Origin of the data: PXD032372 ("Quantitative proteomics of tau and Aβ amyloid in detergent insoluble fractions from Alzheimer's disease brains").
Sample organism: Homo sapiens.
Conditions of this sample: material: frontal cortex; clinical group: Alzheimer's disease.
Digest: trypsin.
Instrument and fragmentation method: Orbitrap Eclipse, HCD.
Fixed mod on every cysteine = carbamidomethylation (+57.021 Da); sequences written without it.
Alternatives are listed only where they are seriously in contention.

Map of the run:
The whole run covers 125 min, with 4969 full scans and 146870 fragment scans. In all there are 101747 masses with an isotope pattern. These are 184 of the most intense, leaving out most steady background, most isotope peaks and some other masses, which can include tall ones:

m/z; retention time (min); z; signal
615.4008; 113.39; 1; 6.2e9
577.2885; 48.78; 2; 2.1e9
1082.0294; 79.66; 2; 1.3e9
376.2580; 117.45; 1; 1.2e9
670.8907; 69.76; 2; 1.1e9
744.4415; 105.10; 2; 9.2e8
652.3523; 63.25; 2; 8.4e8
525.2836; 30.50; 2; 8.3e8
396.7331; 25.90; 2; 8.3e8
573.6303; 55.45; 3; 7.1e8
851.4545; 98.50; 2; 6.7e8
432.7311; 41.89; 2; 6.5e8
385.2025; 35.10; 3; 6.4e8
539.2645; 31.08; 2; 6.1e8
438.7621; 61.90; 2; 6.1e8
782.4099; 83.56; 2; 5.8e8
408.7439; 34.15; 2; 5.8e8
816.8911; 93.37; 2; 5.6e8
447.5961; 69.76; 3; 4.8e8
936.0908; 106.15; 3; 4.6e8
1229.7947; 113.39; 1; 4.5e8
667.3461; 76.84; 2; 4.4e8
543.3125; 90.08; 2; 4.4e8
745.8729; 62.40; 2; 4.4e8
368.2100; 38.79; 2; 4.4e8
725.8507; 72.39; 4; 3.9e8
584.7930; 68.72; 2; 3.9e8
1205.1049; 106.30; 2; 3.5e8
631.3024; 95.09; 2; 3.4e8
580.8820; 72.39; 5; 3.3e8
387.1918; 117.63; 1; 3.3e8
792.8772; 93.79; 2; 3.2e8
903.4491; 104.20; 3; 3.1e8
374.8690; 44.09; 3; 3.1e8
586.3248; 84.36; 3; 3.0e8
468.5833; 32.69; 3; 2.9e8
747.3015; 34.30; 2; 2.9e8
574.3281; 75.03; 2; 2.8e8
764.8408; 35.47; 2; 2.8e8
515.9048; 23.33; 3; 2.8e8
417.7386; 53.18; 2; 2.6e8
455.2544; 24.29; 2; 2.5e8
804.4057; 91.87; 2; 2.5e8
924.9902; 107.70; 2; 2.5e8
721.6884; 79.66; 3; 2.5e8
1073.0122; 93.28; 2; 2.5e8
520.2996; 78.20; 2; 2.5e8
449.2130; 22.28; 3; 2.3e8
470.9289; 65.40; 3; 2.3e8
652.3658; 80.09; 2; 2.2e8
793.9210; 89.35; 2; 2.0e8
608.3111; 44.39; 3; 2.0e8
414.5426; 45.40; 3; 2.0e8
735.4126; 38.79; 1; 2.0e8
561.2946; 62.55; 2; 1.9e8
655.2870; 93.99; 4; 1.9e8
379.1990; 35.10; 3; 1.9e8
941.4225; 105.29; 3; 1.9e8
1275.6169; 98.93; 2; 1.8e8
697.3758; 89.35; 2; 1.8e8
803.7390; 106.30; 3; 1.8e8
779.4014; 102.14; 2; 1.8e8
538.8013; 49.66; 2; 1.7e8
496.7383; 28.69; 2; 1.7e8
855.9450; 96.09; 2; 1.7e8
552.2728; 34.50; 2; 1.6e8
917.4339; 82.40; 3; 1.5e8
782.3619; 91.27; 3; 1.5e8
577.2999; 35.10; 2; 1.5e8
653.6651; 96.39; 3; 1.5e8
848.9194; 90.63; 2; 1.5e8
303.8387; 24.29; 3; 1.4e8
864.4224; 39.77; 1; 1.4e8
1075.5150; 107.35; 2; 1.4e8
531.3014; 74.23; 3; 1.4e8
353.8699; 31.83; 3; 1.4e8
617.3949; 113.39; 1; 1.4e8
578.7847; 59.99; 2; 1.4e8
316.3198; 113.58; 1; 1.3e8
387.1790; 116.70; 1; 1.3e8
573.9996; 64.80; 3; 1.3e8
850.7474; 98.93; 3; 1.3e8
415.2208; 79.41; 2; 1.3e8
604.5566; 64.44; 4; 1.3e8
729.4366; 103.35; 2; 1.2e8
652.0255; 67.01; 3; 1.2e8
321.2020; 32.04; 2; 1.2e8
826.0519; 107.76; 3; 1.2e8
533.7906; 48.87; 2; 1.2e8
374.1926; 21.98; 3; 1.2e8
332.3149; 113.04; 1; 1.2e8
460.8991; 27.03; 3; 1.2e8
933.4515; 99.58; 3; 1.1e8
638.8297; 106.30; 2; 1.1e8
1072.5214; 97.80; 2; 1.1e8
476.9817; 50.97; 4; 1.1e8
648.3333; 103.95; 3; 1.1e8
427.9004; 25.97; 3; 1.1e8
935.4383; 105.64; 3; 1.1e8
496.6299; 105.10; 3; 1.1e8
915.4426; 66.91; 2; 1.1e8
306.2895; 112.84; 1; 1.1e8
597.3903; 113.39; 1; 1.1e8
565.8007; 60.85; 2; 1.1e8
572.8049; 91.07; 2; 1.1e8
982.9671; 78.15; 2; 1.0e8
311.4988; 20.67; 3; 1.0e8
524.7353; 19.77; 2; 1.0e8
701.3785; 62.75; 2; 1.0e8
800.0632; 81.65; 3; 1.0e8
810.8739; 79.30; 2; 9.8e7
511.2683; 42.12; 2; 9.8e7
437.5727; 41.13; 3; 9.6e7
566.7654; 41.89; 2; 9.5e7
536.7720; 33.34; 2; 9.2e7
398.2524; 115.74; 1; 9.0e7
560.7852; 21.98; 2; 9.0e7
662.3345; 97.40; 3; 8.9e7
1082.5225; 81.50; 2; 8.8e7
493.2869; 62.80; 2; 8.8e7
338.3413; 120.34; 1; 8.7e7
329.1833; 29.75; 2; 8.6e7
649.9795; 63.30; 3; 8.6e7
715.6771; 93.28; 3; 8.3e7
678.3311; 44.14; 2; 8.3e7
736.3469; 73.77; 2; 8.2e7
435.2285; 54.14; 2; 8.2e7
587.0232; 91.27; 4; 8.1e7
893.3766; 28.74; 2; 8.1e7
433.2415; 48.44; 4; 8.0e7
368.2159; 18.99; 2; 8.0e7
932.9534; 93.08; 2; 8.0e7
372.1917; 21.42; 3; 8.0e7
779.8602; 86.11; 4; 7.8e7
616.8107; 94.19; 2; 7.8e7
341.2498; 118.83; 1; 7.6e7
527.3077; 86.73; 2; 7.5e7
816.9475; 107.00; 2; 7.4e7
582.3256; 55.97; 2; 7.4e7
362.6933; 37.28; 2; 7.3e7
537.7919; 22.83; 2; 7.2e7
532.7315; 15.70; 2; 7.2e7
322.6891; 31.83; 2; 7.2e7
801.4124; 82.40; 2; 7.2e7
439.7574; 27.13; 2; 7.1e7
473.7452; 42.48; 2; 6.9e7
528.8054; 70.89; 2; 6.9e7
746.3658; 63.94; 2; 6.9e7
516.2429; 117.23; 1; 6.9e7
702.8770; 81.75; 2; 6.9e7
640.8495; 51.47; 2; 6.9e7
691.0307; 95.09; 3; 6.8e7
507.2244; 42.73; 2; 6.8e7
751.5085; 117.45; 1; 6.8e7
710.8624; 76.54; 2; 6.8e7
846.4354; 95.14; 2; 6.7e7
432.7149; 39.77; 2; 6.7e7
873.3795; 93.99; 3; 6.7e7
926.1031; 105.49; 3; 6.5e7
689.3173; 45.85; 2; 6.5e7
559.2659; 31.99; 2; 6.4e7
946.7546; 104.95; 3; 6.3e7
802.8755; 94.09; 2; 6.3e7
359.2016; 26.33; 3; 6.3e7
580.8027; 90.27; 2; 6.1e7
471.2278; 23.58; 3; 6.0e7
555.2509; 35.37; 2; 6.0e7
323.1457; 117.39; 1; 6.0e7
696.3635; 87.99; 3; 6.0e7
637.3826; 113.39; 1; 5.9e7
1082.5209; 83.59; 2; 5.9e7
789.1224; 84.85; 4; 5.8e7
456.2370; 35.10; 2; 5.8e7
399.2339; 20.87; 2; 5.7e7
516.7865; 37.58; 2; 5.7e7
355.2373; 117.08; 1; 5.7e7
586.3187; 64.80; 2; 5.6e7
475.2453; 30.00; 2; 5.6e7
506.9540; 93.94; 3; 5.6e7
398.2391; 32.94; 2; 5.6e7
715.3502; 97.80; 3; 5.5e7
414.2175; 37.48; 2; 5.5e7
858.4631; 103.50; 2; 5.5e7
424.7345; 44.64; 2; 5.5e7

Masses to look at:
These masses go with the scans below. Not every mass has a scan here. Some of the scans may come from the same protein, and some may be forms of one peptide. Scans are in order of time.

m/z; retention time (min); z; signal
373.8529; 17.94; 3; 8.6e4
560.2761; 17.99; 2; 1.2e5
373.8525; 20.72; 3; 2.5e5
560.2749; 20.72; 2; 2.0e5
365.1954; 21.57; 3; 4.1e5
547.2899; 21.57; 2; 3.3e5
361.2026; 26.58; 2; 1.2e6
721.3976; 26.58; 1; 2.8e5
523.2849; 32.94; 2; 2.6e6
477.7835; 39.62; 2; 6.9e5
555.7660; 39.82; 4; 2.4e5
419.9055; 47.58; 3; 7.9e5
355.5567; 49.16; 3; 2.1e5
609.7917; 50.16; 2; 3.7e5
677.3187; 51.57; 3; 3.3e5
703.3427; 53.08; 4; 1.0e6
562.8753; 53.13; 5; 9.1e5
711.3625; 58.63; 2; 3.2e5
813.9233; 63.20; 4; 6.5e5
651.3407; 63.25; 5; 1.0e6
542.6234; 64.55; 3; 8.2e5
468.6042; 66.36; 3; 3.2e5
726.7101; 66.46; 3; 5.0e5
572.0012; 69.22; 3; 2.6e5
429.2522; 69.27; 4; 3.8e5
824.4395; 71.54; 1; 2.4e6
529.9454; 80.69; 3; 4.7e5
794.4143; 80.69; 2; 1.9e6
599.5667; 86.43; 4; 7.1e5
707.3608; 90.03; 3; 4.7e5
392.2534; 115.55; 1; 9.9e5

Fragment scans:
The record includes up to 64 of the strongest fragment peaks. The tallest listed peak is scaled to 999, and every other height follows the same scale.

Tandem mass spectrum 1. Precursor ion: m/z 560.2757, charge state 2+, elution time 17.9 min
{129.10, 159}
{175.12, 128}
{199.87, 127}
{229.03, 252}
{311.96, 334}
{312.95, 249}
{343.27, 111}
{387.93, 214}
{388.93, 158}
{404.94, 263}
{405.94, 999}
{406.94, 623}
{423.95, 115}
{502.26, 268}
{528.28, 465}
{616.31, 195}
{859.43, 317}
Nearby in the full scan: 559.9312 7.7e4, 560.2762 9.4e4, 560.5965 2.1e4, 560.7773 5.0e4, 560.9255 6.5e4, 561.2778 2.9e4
Ranking:
1. M(ox)LDKNPETR: very strong, 99%
Peaks accounted for:
ion	m/z
y1	175.12
y4	502.26
prec-CH4SO++	528.28
y5	616.31
y7	859.43

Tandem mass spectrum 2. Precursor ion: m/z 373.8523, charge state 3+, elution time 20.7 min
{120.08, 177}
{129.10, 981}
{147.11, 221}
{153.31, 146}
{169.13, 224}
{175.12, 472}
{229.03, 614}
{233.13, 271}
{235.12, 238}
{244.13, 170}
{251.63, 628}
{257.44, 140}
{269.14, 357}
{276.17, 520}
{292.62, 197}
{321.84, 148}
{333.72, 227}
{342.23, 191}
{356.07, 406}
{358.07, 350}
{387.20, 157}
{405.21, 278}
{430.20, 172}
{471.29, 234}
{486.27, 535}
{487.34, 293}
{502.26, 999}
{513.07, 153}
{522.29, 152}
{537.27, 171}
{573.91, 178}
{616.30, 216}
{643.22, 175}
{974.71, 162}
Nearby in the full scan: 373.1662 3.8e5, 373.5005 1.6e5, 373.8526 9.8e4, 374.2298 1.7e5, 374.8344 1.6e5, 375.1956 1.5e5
Same neutral mass as scan 1, in a different charge state, but 3 min later. The peaks in common include scan 1's y1, y4 and y5.
Ranking:
1. M(ox)LDKNPETR: very strong, 99%
Peaks accounted for:
ion	m/z
y1	175.12
a2	233.13
y4++	251.63
y2	276.17
y3-H2O	387.20
y3	405.21
y4	502.26
y5	616.30

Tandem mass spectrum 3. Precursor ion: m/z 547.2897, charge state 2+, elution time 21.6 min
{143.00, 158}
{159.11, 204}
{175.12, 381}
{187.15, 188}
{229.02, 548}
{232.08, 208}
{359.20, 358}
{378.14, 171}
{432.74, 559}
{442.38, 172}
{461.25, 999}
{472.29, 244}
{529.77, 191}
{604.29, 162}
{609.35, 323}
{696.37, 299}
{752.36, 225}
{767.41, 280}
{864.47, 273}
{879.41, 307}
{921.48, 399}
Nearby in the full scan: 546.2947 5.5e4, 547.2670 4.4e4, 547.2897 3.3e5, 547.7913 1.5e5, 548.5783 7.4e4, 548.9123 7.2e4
Ranking:
1. ATGPASHISPR: very strong, 99%
Peaks accounted for:
ion	m/z
y1	175.12
y3	359.20
y8++	432.74
y9++	461.25
y4	472.29
b7-H2O	604.29
y5	609.35
y6	696.37
y7	767.41
y8	864.47
y9	921.48

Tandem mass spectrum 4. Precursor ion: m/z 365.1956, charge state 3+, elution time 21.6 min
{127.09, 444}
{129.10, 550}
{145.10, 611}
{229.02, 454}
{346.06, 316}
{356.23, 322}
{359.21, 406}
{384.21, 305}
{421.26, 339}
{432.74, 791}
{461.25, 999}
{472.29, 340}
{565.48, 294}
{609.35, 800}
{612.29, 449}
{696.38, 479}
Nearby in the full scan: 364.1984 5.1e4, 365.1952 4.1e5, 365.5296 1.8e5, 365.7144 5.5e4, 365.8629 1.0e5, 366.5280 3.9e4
Same neutral mass as scan 3, at another charge and at about the same time. The peaks in common include that scan's y3, y4, y5, y6, y8++ and y9++.
Ranking:
1. ATGPASHISPR: very strong, 99%
Peaks accounted for:
ion	m/z
a2	145.10
y3	359.21
y7++	384.21
y8++	432.74
y9++	461.25
y4	472.29
y5	609.35
y6	696.38

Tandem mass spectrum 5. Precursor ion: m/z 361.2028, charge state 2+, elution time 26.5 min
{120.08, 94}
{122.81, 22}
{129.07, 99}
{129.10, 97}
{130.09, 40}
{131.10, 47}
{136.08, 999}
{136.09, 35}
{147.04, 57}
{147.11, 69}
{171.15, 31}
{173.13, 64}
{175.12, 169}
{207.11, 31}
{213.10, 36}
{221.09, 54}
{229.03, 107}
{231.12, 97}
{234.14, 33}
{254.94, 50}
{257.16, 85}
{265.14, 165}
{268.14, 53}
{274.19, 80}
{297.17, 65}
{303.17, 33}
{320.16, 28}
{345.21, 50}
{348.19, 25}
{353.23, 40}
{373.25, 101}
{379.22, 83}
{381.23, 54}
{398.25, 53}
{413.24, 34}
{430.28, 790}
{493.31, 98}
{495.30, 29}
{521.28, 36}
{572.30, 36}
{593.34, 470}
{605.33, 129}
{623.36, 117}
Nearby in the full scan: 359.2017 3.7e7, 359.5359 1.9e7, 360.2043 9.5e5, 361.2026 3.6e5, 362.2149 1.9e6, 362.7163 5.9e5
Ranking:
1. GAYGVVR: very strong, 99%
Peaks accounted for:
ion	m/z
b2	129.07
Imm-Y	136.08
y1	175.12
internal YG	221.09
y2-NH3	257.16
y2	274.19
y5++	297.17
internal YGV	320.16
y3	373.25
y4	430.28
y5	593.34

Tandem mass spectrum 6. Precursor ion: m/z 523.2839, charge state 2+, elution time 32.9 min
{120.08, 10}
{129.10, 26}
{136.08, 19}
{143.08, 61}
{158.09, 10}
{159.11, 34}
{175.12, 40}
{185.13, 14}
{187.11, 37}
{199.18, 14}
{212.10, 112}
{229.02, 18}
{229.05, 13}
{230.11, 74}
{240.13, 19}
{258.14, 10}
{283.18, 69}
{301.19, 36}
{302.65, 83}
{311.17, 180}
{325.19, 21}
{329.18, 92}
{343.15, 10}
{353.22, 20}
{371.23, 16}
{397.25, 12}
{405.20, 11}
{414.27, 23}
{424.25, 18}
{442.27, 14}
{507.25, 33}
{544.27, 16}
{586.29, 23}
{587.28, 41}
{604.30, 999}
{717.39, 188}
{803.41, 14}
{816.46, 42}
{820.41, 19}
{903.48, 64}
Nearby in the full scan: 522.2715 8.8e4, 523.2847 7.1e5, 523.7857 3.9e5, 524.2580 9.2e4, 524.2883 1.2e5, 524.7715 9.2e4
Ranking:
1. AASVIPGSTSR: very strong, 99%
Peaks accounted for:
ion	m/z
b2	143.08
y1-NH3	158.09
internal SV-CO	159.11
y1	175.12
internal SV	187.11
b3-H2O	212.10
b3	230.11
internal ASV-H2O	240.13
internal ASV	258.14
a4	301.19
y6++	302.65
b4-H2O	311.17
b4	329.18
internal ASVI	371.23
internal SVIP	397.25
a5	414.27
b5-H2O	424.25
b5	442.27
y5	507.25
y6-H2O	586.29
y6-NH3	587.28
y6	604.30
y7	717.39
y8	816.46
y9	903.48

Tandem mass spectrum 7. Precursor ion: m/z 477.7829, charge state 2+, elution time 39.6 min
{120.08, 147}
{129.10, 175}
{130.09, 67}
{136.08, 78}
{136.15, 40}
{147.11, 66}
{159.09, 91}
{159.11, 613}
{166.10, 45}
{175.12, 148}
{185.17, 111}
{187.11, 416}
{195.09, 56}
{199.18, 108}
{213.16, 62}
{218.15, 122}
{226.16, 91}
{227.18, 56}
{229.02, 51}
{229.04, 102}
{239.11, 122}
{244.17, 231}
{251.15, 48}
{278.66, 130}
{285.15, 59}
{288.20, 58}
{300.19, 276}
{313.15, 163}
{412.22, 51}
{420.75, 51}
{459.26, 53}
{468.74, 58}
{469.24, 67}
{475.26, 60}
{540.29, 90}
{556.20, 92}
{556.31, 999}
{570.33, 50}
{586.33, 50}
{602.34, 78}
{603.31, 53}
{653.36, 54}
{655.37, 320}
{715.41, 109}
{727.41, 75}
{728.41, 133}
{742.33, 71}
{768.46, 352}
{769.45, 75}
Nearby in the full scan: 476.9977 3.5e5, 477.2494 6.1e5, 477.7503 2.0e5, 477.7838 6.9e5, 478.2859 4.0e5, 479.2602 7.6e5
Ranking:
1. SVIVPSGAPK: very strong, 99%
Peaks accounted for:
ion	m/z
y1-H2O	129.10
y1-NH3	130.09
y1	147.11
a2	159.11
internal VI-CO	185.17
b2	187.11
internal VI	213.16
y2-H2O	226.16
y2	244.17
y6++	278.66
b3	300.19
internal PSGA	313.15
y5	459.26
y6	556.31
y7	655.37
y8	768.46

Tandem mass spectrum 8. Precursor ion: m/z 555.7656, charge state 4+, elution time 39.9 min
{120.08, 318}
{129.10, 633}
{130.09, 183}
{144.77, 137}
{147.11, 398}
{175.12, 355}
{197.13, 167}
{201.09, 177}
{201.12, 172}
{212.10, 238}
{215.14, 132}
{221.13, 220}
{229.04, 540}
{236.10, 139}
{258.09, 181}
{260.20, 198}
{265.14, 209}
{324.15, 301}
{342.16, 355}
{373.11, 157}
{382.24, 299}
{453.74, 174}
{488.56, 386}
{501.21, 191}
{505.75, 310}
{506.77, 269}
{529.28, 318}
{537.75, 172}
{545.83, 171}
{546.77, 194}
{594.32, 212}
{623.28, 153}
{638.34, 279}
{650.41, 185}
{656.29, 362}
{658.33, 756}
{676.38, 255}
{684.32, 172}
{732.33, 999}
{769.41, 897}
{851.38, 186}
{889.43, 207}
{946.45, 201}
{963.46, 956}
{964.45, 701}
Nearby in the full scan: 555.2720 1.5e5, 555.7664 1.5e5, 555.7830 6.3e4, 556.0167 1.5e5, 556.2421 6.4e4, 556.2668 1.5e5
Ranking:
1. KGPVM(ox)EVPCDKPFSEEQAR: strong, 90%
Peaks accounted for:
ion	m/z
Imm-F	120.08
y1	175.12
b5++	265.14
b4	382.24
y12+++	488.56
b5	529.28
b6	658.33
y12++	732.33
y8	963.46

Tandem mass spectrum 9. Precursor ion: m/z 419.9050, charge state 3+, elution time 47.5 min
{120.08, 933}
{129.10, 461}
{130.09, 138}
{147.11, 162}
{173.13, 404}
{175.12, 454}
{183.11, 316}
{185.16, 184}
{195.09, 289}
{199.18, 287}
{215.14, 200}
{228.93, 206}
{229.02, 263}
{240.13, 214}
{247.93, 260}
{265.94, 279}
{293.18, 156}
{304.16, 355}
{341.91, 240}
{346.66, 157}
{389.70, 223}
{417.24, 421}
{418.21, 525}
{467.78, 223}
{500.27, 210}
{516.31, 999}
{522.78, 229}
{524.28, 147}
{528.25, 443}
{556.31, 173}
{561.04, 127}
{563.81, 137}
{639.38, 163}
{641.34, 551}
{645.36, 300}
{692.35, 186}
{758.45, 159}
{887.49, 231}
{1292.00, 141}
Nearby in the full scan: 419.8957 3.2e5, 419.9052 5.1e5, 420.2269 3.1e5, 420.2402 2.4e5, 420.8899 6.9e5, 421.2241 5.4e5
Ranking:
1. LEKEIEVLER: very strong, 99%
Peaks accounted for:
ion	m/z
y1	175.12
a2	215.14
y2	304.16
y3	417.24
b4	500.27
y4	516.31
y9-H2O++	563.81
y5	645.36
y6	758.45
y7	887.49

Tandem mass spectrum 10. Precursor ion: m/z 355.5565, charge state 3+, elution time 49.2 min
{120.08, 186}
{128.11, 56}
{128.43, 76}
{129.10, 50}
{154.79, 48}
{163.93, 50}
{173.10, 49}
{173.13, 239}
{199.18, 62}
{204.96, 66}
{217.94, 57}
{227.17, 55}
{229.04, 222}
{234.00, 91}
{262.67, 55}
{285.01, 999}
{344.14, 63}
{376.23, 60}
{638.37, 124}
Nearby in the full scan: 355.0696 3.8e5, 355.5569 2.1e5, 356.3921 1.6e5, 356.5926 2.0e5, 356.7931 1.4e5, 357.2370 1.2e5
Ranking:
1. SIILNHVIR: moderate, 80%
Peaks accounted for:
ion	m/z
a2	173.13
y4++	262.67
y6++	376.23
y5	638.37

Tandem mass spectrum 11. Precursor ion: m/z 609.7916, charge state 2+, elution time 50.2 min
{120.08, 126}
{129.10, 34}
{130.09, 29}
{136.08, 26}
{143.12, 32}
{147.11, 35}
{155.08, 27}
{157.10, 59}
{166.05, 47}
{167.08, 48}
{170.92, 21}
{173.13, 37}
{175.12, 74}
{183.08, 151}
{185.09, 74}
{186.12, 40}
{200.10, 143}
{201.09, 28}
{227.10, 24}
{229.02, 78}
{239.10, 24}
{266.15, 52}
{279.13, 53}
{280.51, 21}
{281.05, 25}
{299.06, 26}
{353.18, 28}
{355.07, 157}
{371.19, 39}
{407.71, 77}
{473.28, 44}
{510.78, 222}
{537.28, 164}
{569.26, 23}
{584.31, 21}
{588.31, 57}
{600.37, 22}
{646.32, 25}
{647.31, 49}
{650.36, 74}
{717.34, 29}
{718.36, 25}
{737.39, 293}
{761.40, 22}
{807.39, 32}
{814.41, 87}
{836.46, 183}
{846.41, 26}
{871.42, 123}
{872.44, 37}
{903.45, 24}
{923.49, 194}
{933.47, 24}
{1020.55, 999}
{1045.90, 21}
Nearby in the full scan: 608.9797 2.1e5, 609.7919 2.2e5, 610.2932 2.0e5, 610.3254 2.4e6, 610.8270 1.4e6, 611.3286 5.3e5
Ranking:
1. EAFGPEDGLQR: very strong, 99%
Peaks accounted for:
ion	m/z
Imm-F	120.08
y1	175.12
b2-H2O	183.08
b2	201.09
y7++	407.71
y4	473.28
y5	588.31
y6	717.34
y7	814.41
y8	871.42
Likely interfering peptide: AQPSVSLGAAYR, charge 2, m/z 610.32; its peaks: b2 200.10, y5 537.28, y6 650.36, y7 737.39, y8 836.46, y9 923.49, y10 1020.55

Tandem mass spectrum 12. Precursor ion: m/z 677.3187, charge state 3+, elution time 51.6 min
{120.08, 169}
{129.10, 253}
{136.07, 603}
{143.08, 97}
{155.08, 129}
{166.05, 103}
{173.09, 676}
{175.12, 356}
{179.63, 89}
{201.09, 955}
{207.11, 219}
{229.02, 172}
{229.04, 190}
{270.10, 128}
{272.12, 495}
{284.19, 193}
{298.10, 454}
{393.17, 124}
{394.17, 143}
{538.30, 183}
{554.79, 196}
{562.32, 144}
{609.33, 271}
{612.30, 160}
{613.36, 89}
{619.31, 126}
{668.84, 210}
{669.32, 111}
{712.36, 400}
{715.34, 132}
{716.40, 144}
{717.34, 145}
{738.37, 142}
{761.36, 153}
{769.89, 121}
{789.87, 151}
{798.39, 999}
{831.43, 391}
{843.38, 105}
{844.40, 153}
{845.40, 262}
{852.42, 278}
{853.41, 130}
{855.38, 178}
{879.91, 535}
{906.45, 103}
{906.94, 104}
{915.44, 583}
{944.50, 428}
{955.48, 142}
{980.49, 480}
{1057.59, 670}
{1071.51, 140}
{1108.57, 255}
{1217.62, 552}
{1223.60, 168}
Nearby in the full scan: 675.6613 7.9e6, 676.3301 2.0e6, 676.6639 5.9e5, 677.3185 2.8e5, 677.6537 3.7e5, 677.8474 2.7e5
Ranking:
1. AEAYGDSLDKQNEASYLR: very strong, 99%
Peaks accounted for:
ion	m/z
Imm-Y	136.07
a2	173.09
y1	175.12
b2	201.09
b3	272.12
y4	538.30
y9++	554.79
y5	609.33
y10++	612.30
y11++	668.84
y12++	712.36
y6	738.37
y13-NH3++	761.36
y14-NH3++	789.87
y14++	798.39
y7	852.42
y15++	879.91
y16++	915.44
y8	980.49
y9	1108.57
y10	1223.60

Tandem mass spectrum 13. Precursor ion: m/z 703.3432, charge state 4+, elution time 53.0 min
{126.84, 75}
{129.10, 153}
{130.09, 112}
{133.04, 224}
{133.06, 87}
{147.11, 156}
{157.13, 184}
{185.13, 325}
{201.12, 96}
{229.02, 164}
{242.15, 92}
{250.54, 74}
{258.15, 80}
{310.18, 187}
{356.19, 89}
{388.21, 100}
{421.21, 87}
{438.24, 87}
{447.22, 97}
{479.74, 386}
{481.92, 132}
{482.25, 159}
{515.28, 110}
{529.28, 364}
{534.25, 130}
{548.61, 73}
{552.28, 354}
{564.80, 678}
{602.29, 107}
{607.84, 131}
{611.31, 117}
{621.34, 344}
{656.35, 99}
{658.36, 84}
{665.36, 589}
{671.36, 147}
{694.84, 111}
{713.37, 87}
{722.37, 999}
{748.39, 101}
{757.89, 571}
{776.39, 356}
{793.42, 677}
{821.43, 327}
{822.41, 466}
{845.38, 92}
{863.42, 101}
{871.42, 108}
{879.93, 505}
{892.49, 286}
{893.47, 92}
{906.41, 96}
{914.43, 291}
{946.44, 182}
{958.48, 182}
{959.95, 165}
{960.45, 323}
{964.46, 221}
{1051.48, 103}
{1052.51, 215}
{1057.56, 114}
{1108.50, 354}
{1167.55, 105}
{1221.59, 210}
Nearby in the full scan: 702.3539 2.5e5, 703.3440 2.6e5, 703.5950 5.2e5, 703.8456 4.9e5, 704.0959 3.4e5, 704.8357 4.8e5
Ranking:
1. RPTIESHHVAISDAEDCVQLNQYK: very strong, 99%
Peaks accounted for:
ion	m/z
y1-H2O	129.10
y1-NH3	130.09
Imm-C(cam)	133.04
y1	147.11
internal AI-CO	157.13
internal AI	185.13
internal IS	201.12
internal QL	242.15
y2	310.18
internal QLN	356.19
y3-NH3	421.21
y3	438.24
b8++	479.74
b13+++	481.92
b9++	529.28
b15+++	548.61
y4	552.28
b10++	564.80
b11++	621.34
b12-NH3++	656.35
y5	665.36
b13-H2O++	713.37
b13++	722.37
b14++	757.89
y6-NH3	776.39
y6	793.42
b7	821.43
b15++	822.41
b16-NH3++	871.42
b16++	879.93
y7	892.49
b8	958.48
b17++	959.95
b17++ isotope	960.45
y8	1052.51
b9	1057.56
y9	1167.55

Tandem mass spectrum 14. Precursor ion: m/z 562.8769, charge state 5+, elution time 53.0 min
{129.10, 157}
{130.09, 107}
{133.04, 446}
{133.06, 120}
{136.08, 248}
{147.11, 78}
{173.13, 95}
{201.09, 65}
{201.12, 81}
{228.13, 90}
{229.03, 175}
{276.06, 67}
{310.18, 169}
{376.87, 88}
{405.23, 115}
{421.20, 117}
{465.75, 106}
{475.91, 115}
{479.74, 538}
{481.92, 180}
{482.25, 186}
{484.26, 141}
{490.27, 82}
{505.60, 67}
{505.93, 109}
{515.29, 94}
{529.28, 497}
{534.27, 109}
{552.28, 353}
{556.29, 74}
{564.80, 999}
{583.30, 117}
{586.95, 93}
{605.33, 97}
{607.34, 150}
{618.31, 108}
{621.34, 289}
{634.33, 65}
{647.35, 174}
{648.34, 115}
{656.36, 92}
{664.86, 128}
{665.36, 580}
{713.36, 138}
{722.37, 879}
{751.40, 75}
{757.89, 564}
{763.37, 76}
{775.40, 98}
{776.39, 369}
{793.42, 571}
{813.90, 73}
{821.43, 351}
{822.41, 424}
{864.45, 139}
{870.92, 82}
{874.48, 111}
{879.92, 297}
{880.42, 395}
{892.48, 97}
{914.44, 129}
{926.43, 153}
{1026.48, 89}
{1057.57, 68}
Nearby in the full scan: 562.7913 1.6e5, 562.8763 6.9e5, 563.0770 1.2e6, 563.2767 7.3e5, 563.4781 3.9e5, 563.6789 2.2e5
Same neutral mass as scan 13, at another charge and at about the same time. The peaks in common include that scan's b15++, b16++, y1, y2, y4, y5, y6 and y7.
Ranking:
1. RPTIESHHVAISDAEDCVQLNQYK: very strong, 99%
Peaks accounted for:
ion	m/z
y1-H2O	129.10
y1-NH3	130.09
Imm-C(cam)	133.04
Imm-Y	136.08
y1	147.11
internal IS-CO	173.13
internal AE	201.09
internal IS	201.12
internal VQ	228.13
internal DC	276.06
y2	310.18
b10+++	376.87
y3-NH3	421.20
b8++	479.74
b13+++	481.92
b13+++ isotope	482.25
b14+++	505.60
b9++	529.28
y4-H2O	534.27
y4	552.28
b10-NH3++	556.29
b10++	564.80
b16+++	586.95
b11++	621.34
y5-NH3	648.34
b12++	664.86
y5	665.36
b13-H2O++	713.36
b13++	722.37
b14++	757.89
y6-NH3	776.39
y6	793.42
b15-NH3++	813.90
b7	821.43
b15++	822.41
b16-H2O++	870.92
b16++	879.92
b16++ isotope	880.42
y7	892.48
b9	1057.57

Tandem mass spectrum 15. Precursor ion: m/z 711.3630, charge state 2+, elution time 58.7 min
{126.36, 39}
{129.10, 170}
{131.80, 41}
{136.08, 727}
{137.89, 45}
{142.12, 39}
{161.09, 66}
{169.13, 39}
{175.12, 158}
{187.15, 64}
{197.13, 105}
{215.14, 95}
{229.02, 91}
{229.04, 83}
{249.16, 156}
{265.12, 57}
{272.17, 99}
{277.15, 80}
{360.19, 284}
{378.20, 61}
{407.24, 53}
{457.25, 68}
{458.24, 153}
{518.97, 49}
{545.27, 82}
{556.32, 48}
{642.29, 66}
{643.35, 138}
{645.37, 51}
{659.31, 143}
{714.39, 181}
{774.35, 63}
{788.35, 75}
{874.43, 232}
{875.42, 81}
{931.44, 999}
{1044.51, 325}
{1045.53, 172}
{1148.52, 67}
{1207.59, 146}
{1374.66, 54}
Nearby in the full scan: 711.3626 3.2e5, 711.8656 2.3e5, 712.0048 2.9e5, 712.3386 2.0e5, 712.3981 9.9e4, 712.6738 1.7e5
Ranking:
1. LTYLGCASVNAPR: very strong, 99%
Peaks accounted for:
ion	m/z
Imm-Y	136.08
y1	175.12
a2	187.15
b2-H2O	197.13
b2	215.14
internal YL-CO	249.16
internal TY	265.12
y2	272.17
internal YL	277.15
b3-H2O	360.19
b3	378.20
y4	457.25
y5	556.32
y6	643.35
y7	714.39
y8	874.43
y9	931.44
y10	1044.51
y11	1207.59

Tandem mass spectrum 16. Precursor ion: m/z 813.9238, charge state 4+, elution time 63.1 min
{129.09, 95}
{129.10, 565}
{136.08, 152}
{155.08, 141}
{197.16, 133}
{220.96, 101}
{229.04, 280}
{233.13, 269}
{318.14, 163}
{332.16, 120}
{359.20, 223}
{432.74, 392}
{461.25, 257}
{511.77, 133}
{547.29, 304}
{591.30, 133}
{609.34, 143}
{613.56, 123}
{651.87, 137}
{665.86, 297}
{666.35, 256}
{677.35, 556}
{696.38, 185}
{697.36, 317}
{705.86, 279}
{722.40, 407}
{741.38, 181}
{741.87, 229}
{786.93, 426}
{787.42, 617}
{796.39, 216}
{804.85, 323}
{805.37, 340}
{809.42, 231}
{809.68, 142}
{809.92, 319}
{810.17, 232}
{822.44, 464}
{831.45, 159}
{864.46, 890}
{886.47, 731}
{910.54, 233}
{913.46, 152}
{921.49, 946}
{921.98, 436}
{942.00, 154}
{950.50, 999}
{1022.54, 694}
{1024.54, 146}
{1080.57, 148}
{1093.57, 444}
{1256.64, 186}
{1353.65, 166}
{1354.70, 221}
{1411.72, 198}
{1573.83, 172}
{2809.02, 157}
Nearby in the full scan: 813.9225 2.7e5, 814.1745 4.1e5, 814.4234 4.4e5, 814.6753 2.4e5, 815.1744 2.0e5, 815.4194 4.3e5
Relative to scan 4, this peptide measures about 2159.10 Da heavier. Recurring here: scan 4's y3, y5, y6, y8++ and y9++.
Ranking:
1. KLSLQERPAGSYLEAQAGPYATGPASHISPR: very strong, 99%
Peaks accounted for:
ion	m/z
Imm-Y	136.08
internal GP	155.08
internal GPY	318.14
internal PYA	332.16
y3	359.20
y8++	432.74
y9++	461.25
y10++	511.77
y11++	547.29
y5	609.34
b12++	665.86
b19+++	666.35
y13++	677.35
y6	696.38
y14++	705.86
b13++	722.40
y15++	741.38
b14++	786.93
y16-H2O++	796.39
prec-H2O++++	809.42
prec-NH3++++	809.68
b15++	822.44
y8	864.46
b16++	886.47
b17-NH3++	913.46
y9	921.49
b17++	921.98
b18-NH3++	942.00
b18++	950.50
y10	1022.54
b20++	1080.57
y11	1093.57
y12	1256.64

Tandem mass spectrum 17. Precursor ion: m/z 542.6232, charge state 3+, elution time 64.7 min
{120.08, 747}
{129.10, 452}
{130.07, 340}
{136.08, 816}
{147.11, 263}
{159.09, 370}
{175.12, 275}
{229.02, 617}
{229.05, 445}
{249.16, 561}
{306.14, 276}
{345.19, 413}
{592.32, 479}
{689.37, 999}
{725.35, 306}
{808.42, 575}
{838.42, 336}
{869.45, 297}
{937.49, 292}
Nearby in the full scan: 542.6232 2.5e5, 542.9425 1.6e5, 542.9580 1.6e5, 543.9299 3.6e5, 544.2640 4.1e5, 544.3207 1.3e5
Ranking:
1. LCSAHGVLVPGGFGVR: strong, 90%
Peaks accounted for:
ion	m/z
Imm-F	120.08
y1	175.12
y7++	345.19
y6	592.32
y7	689.37
b7	725.35
b8	838.42
b9	937.49

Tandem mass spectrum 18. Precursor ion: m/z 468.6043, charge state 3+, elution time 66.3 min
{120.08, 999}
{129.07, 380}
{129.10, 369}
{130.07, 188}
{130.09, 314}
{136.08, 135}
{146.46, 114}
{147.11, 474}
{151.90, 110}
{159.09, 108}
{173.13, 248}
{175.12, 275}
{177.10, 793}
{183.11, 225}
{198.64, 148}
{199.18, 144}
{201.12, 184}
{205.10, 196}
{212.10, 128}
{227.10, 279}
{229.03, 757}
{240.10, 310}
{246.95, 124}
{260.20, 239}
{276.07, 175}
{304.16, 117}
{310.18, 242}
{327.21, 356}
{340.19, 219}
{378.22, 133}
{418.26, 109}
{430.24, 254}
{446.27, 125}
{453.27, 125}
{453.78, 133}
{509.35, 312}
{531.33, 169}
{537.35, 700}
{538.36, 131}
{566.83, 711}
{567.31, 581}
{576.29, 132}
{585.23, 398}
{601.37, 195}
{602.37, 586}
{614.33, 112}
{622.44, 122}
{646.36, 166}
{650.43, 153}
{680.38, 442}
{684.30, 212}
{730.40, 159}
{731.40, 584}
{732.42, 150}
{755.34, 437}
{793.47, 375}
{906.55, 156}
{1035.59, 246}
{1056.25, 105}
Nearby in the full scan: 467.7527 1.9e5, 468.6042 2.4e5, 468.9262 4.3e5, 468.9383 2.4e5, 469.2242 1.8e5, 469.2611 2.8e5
Ranking:
1. ISAPELLLHSPAR: very strong, 99%
Peaks accounted for:
ion	m/z
a2	173.13
y1	175.12
b2-H2O	183.11
b2	201.12
y10+++	378.22
y4	430.24
y8++	453.78
y10++	566.83
y6	680.38
y7	793.47
y8	906.55
y9	1035.59

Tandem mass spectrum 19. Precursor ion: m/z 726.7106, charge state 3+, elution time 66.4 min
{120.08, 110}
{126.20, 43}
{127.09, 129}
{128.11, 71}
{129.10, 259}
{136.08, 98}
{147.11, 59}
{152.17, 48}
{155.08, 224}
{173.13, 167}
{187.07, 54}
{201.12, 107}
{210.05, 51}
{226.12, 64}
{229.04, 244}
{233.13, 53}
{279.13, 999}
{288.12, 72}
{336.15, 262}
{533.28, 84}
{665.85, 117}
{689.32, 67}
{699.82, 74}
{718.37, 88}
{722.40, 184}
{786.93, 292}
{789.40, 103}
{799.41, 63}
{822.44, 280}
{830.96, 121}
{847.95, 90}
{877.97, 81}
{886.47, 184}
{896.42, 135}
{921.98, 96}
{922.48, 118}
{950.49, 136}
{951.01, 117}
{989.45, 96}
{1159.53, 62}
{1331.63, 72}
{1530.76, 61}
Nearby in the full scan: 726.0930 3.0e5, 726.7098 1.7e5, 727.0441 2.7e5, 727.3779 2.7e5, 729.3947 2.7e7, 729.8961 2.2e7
Compared with scan 16, the neutral mass is about 1074.56 Da lighter. Recurring here: scan 16's b12++, b13++, b14++, b15++, b16++, b17++ and b18++.
Ranking:
1. KLSLQERPAGSYLEAQAGPY: strong, 90%
Peaks accounted for:
ion	m/z
internal GP-CO	127.09
Imm-Y	136.08
internal GP	155.08
internal LS-CO	173.13
internal LS	201.12
internal PAG	226.12
y2	279.13
y3	336.15
b12++	665.85
b13++	722.40
b14++	786.93
b15++	822.44
b16-NH3++	877.97
b16++	886.47
b17++	921.98
b17++ isotope	922.48
b18++	950.49

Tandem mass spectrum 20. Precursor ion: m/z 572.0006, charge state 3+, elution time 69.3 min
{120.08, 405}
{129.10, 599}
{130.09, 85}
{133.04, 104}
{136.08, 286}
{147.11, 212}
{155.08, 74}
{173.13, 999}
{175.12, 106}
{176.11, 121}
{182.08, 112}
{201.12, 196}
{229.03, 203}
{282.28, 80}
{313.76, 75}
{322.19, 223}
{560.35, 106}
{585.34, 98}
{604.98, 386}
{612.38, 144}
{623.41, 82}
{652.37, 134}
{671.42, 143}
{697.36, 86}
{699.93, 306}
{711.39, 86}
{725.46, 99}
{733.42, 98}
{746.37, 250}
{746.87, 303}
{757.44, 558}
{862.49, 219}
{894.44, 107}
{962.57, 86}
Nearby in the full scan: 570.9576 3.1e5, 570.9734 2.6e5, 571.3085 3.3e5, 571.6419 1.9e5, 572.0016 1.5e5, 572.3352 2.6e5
Ranking:
1. SIDGPIRLPIVDKYK: strong, 90%
Peaks accounted for:
ion	m/z
y1-H2O	129.10
y1-NH3	130.09
Imm-Y	136.08
y1	147.11
internal GP	155.08
a2	173.13
b2	201.12
y11++	671.42
y12++	699.93
y13++	757.44

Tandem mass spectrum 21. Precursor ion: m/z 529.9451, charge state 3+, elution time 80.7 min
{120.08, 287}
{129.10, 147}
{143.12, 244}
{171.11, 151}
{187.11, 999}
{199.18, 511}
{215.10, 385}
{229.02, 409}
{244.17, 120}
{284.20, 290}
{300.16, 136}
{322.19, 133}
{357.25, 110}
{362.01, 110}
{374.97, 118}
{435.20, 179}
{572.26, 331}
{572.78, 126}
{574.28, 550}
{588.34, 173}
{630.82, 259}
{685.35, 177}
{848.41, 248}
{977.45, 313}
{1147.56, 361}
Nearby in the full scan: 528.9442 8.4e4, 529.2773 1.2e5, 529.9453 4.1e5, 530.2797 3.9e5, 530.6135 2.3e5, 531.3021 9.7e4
Ranking:
1. DVILGLEYLHCQK: very strong, 99%
Peaks accounted for:
ion	m/z
y1-H2O	129.10
internal LG-CO	143.12
internal LG	171.11
a2	187.11
b2	215.10
internal ILG	284.20
internal GLE	300.16
y3	435.20
y4	572.26
y9++	574.28
y10++	630.82
y5	685.35
y6	848.41
y7	977.45
y9	1147.56

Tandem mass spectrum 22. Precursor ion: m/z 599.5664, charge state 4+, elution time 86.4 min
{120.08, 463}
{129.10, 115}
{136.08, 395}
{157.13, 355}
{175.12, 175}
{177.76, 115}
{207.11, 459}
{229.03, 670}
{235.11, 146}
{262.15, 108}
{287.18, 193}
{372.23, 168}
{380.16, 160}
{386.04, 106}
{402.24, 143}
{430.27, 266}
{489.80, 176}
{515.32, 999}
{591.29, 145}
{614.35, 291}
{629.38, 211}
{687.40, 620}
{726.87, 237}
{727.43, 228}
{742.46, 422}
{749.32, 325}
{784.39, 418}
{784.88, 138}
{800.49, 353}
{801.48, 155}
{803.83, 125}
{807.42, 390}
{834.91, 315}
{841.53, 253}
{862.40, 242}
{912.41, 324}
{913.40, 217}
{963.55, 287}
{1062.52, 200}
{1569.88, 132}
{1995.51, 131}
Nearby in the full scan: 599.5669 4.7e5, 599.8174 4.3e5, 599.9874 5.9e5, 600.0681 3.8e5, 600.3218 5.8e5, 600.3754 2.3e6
Ranking:
1. KLDLSGLTDDETEHVLQVVQR: very strong, 99%
Peaks accounted for:
ion	m/z
y1	175.12
y3	402.24
y8++	489.80
b6	614.35
y5	629.38
y12++	726.87
b7	727.43
y6	742.46
y13++	784.39
y14++	834.91
y7	841.53

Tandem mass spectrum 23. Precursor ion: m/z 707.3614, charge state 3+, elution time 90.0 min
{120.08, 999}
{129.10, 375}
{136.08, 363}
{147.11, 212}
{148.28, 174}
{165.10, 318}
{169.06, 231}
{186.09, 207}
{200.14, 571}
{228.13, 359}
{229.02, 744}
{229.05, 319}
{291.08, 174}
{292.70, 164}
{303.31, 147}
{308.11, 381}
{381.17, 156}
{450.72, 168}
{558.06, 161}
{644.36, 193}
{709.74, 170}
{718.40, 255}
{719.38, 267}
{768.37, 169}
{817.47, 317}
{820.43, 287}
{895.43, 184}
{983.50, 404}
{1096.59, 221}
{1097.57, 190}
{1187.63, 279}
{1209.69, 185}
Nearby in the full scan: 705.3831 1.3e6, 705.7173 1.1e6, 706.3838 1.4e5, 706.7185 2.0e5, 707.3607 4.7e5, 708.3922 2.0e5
Ranking:
1. FCLQYGAALIYTSVKEEK: strong, 90%
Peaks accounted for:
ion	m/z
Imm-F	120.08
y1-H2O	129.10
Imm-Y	136.08
y1	147.11
b2	308.11
y6	719.38
y7	820.43
y8	983.50
y9	1096.59
y10	1209.69

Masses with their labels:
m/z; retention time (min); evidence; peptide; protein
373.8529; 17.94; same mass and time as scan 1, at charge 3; M(ox)LDKNPETR; CAMKK1
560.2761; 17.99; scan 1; M(ox)LDKNPETR; CAMKK1
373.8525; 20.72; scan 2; M(ox)LDKNPETR; CAMKK1
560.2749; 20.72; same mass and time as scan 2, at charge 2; M(ox)LDKNPETR; CAMKK1
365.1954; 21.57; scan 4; ATGPASHISPR; CAMKK1
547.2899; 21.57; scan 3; ATGPASHISPR; CAMKK1
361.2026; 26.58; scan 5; GAYGVVR; CAMKK1
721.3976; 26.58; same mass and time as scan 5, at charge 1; GAYGVVR; CAMKK1
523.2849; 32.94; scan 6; AASVIPGSTSR; CAMKK1
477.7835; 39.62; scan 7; SVIVPSGAPK; GSPT2
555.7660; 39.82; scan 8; KGPVM(ox)EVPCDKPFSEEQAR; CAMKK1
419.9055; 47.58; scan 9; LEKEIEVLER; PALM
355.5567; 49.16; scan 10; SIILNHVIR (uncertain); ELMO2, if the peptide is right
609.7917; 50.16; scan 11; EAFGPEDGLQR; NEIL2
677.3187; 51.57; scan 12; AEAYGDSLDKQNEASYLR; MYRIP
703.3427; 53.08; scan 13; RPTIESHHVAISDAEDCVQLNQYK; CAMKK1
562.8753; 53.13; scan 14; RPTIESHHVAISDAEDCVQLNQYK; CAMKK1
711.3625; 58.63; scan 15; LTYLGCASVNAPR; RABGAP1
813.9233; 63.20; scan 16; KLSLQERPAGSYLEAQAGPYATGPASHISPR; CAMKK1
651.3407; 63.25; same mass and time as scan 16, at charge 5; KLSLQERPAGSYLEAQAGPYATGPASHISPR; CAMKK1
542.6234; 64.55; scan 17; LCSAHGVLVPGGFGVR; CTPS1
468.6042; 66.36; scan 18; ISAPELLLHSPAR; ZNF318
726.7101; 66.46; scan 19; KLSLQERPAGSYLEAQAGPY; CAMKK1
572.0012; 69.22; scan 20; SIDGPIRLPIVDKYK; GSPT2
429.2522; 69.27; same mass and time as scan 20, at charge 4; SIDGPIRLPIVDKYK; GSPT2
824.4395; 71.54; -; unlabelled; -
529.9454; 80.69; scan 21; DVILGLEYLHCQK; CAMKK1
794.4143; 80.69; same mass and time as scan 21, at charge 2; DVILGLEYLHCQK; CAMKK1
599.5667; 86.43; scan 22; KLDLSGLTDDETEHVLQVVQR; MYRIP
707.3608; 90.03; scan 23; FCLQYGAALIYTSVKEEK; DYNC1LI2
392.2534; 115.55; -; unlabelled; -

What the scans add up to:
- Scans 1, 2, 3, 4, 5, 6, 8, 13, 14, 16, 19 and 21: 9 peptides of Calcium/calmodulin-dependent protein kinase kinase 1 (CAMKK1, Q8N5S9). These scans cover residues 50-60, 72-102, 106-129, 137-143, 235-253, 258-270 and 389-397 of its 505 residues.
- Scans 7 and 20: 2 peptides of Eukaryotic peptide chain release factor GTP-binding subunit ERF3B (GSPT2, Q8IYD1). These scans cover residues 191-200 and 426-440 of its 628 residues.
- Scans 12 and 22: 2 peptides of Rab effector MyRIP (MYRIP, Q8NFW9). These scans cover residues 4-24 and 209-226 of its 859 residues.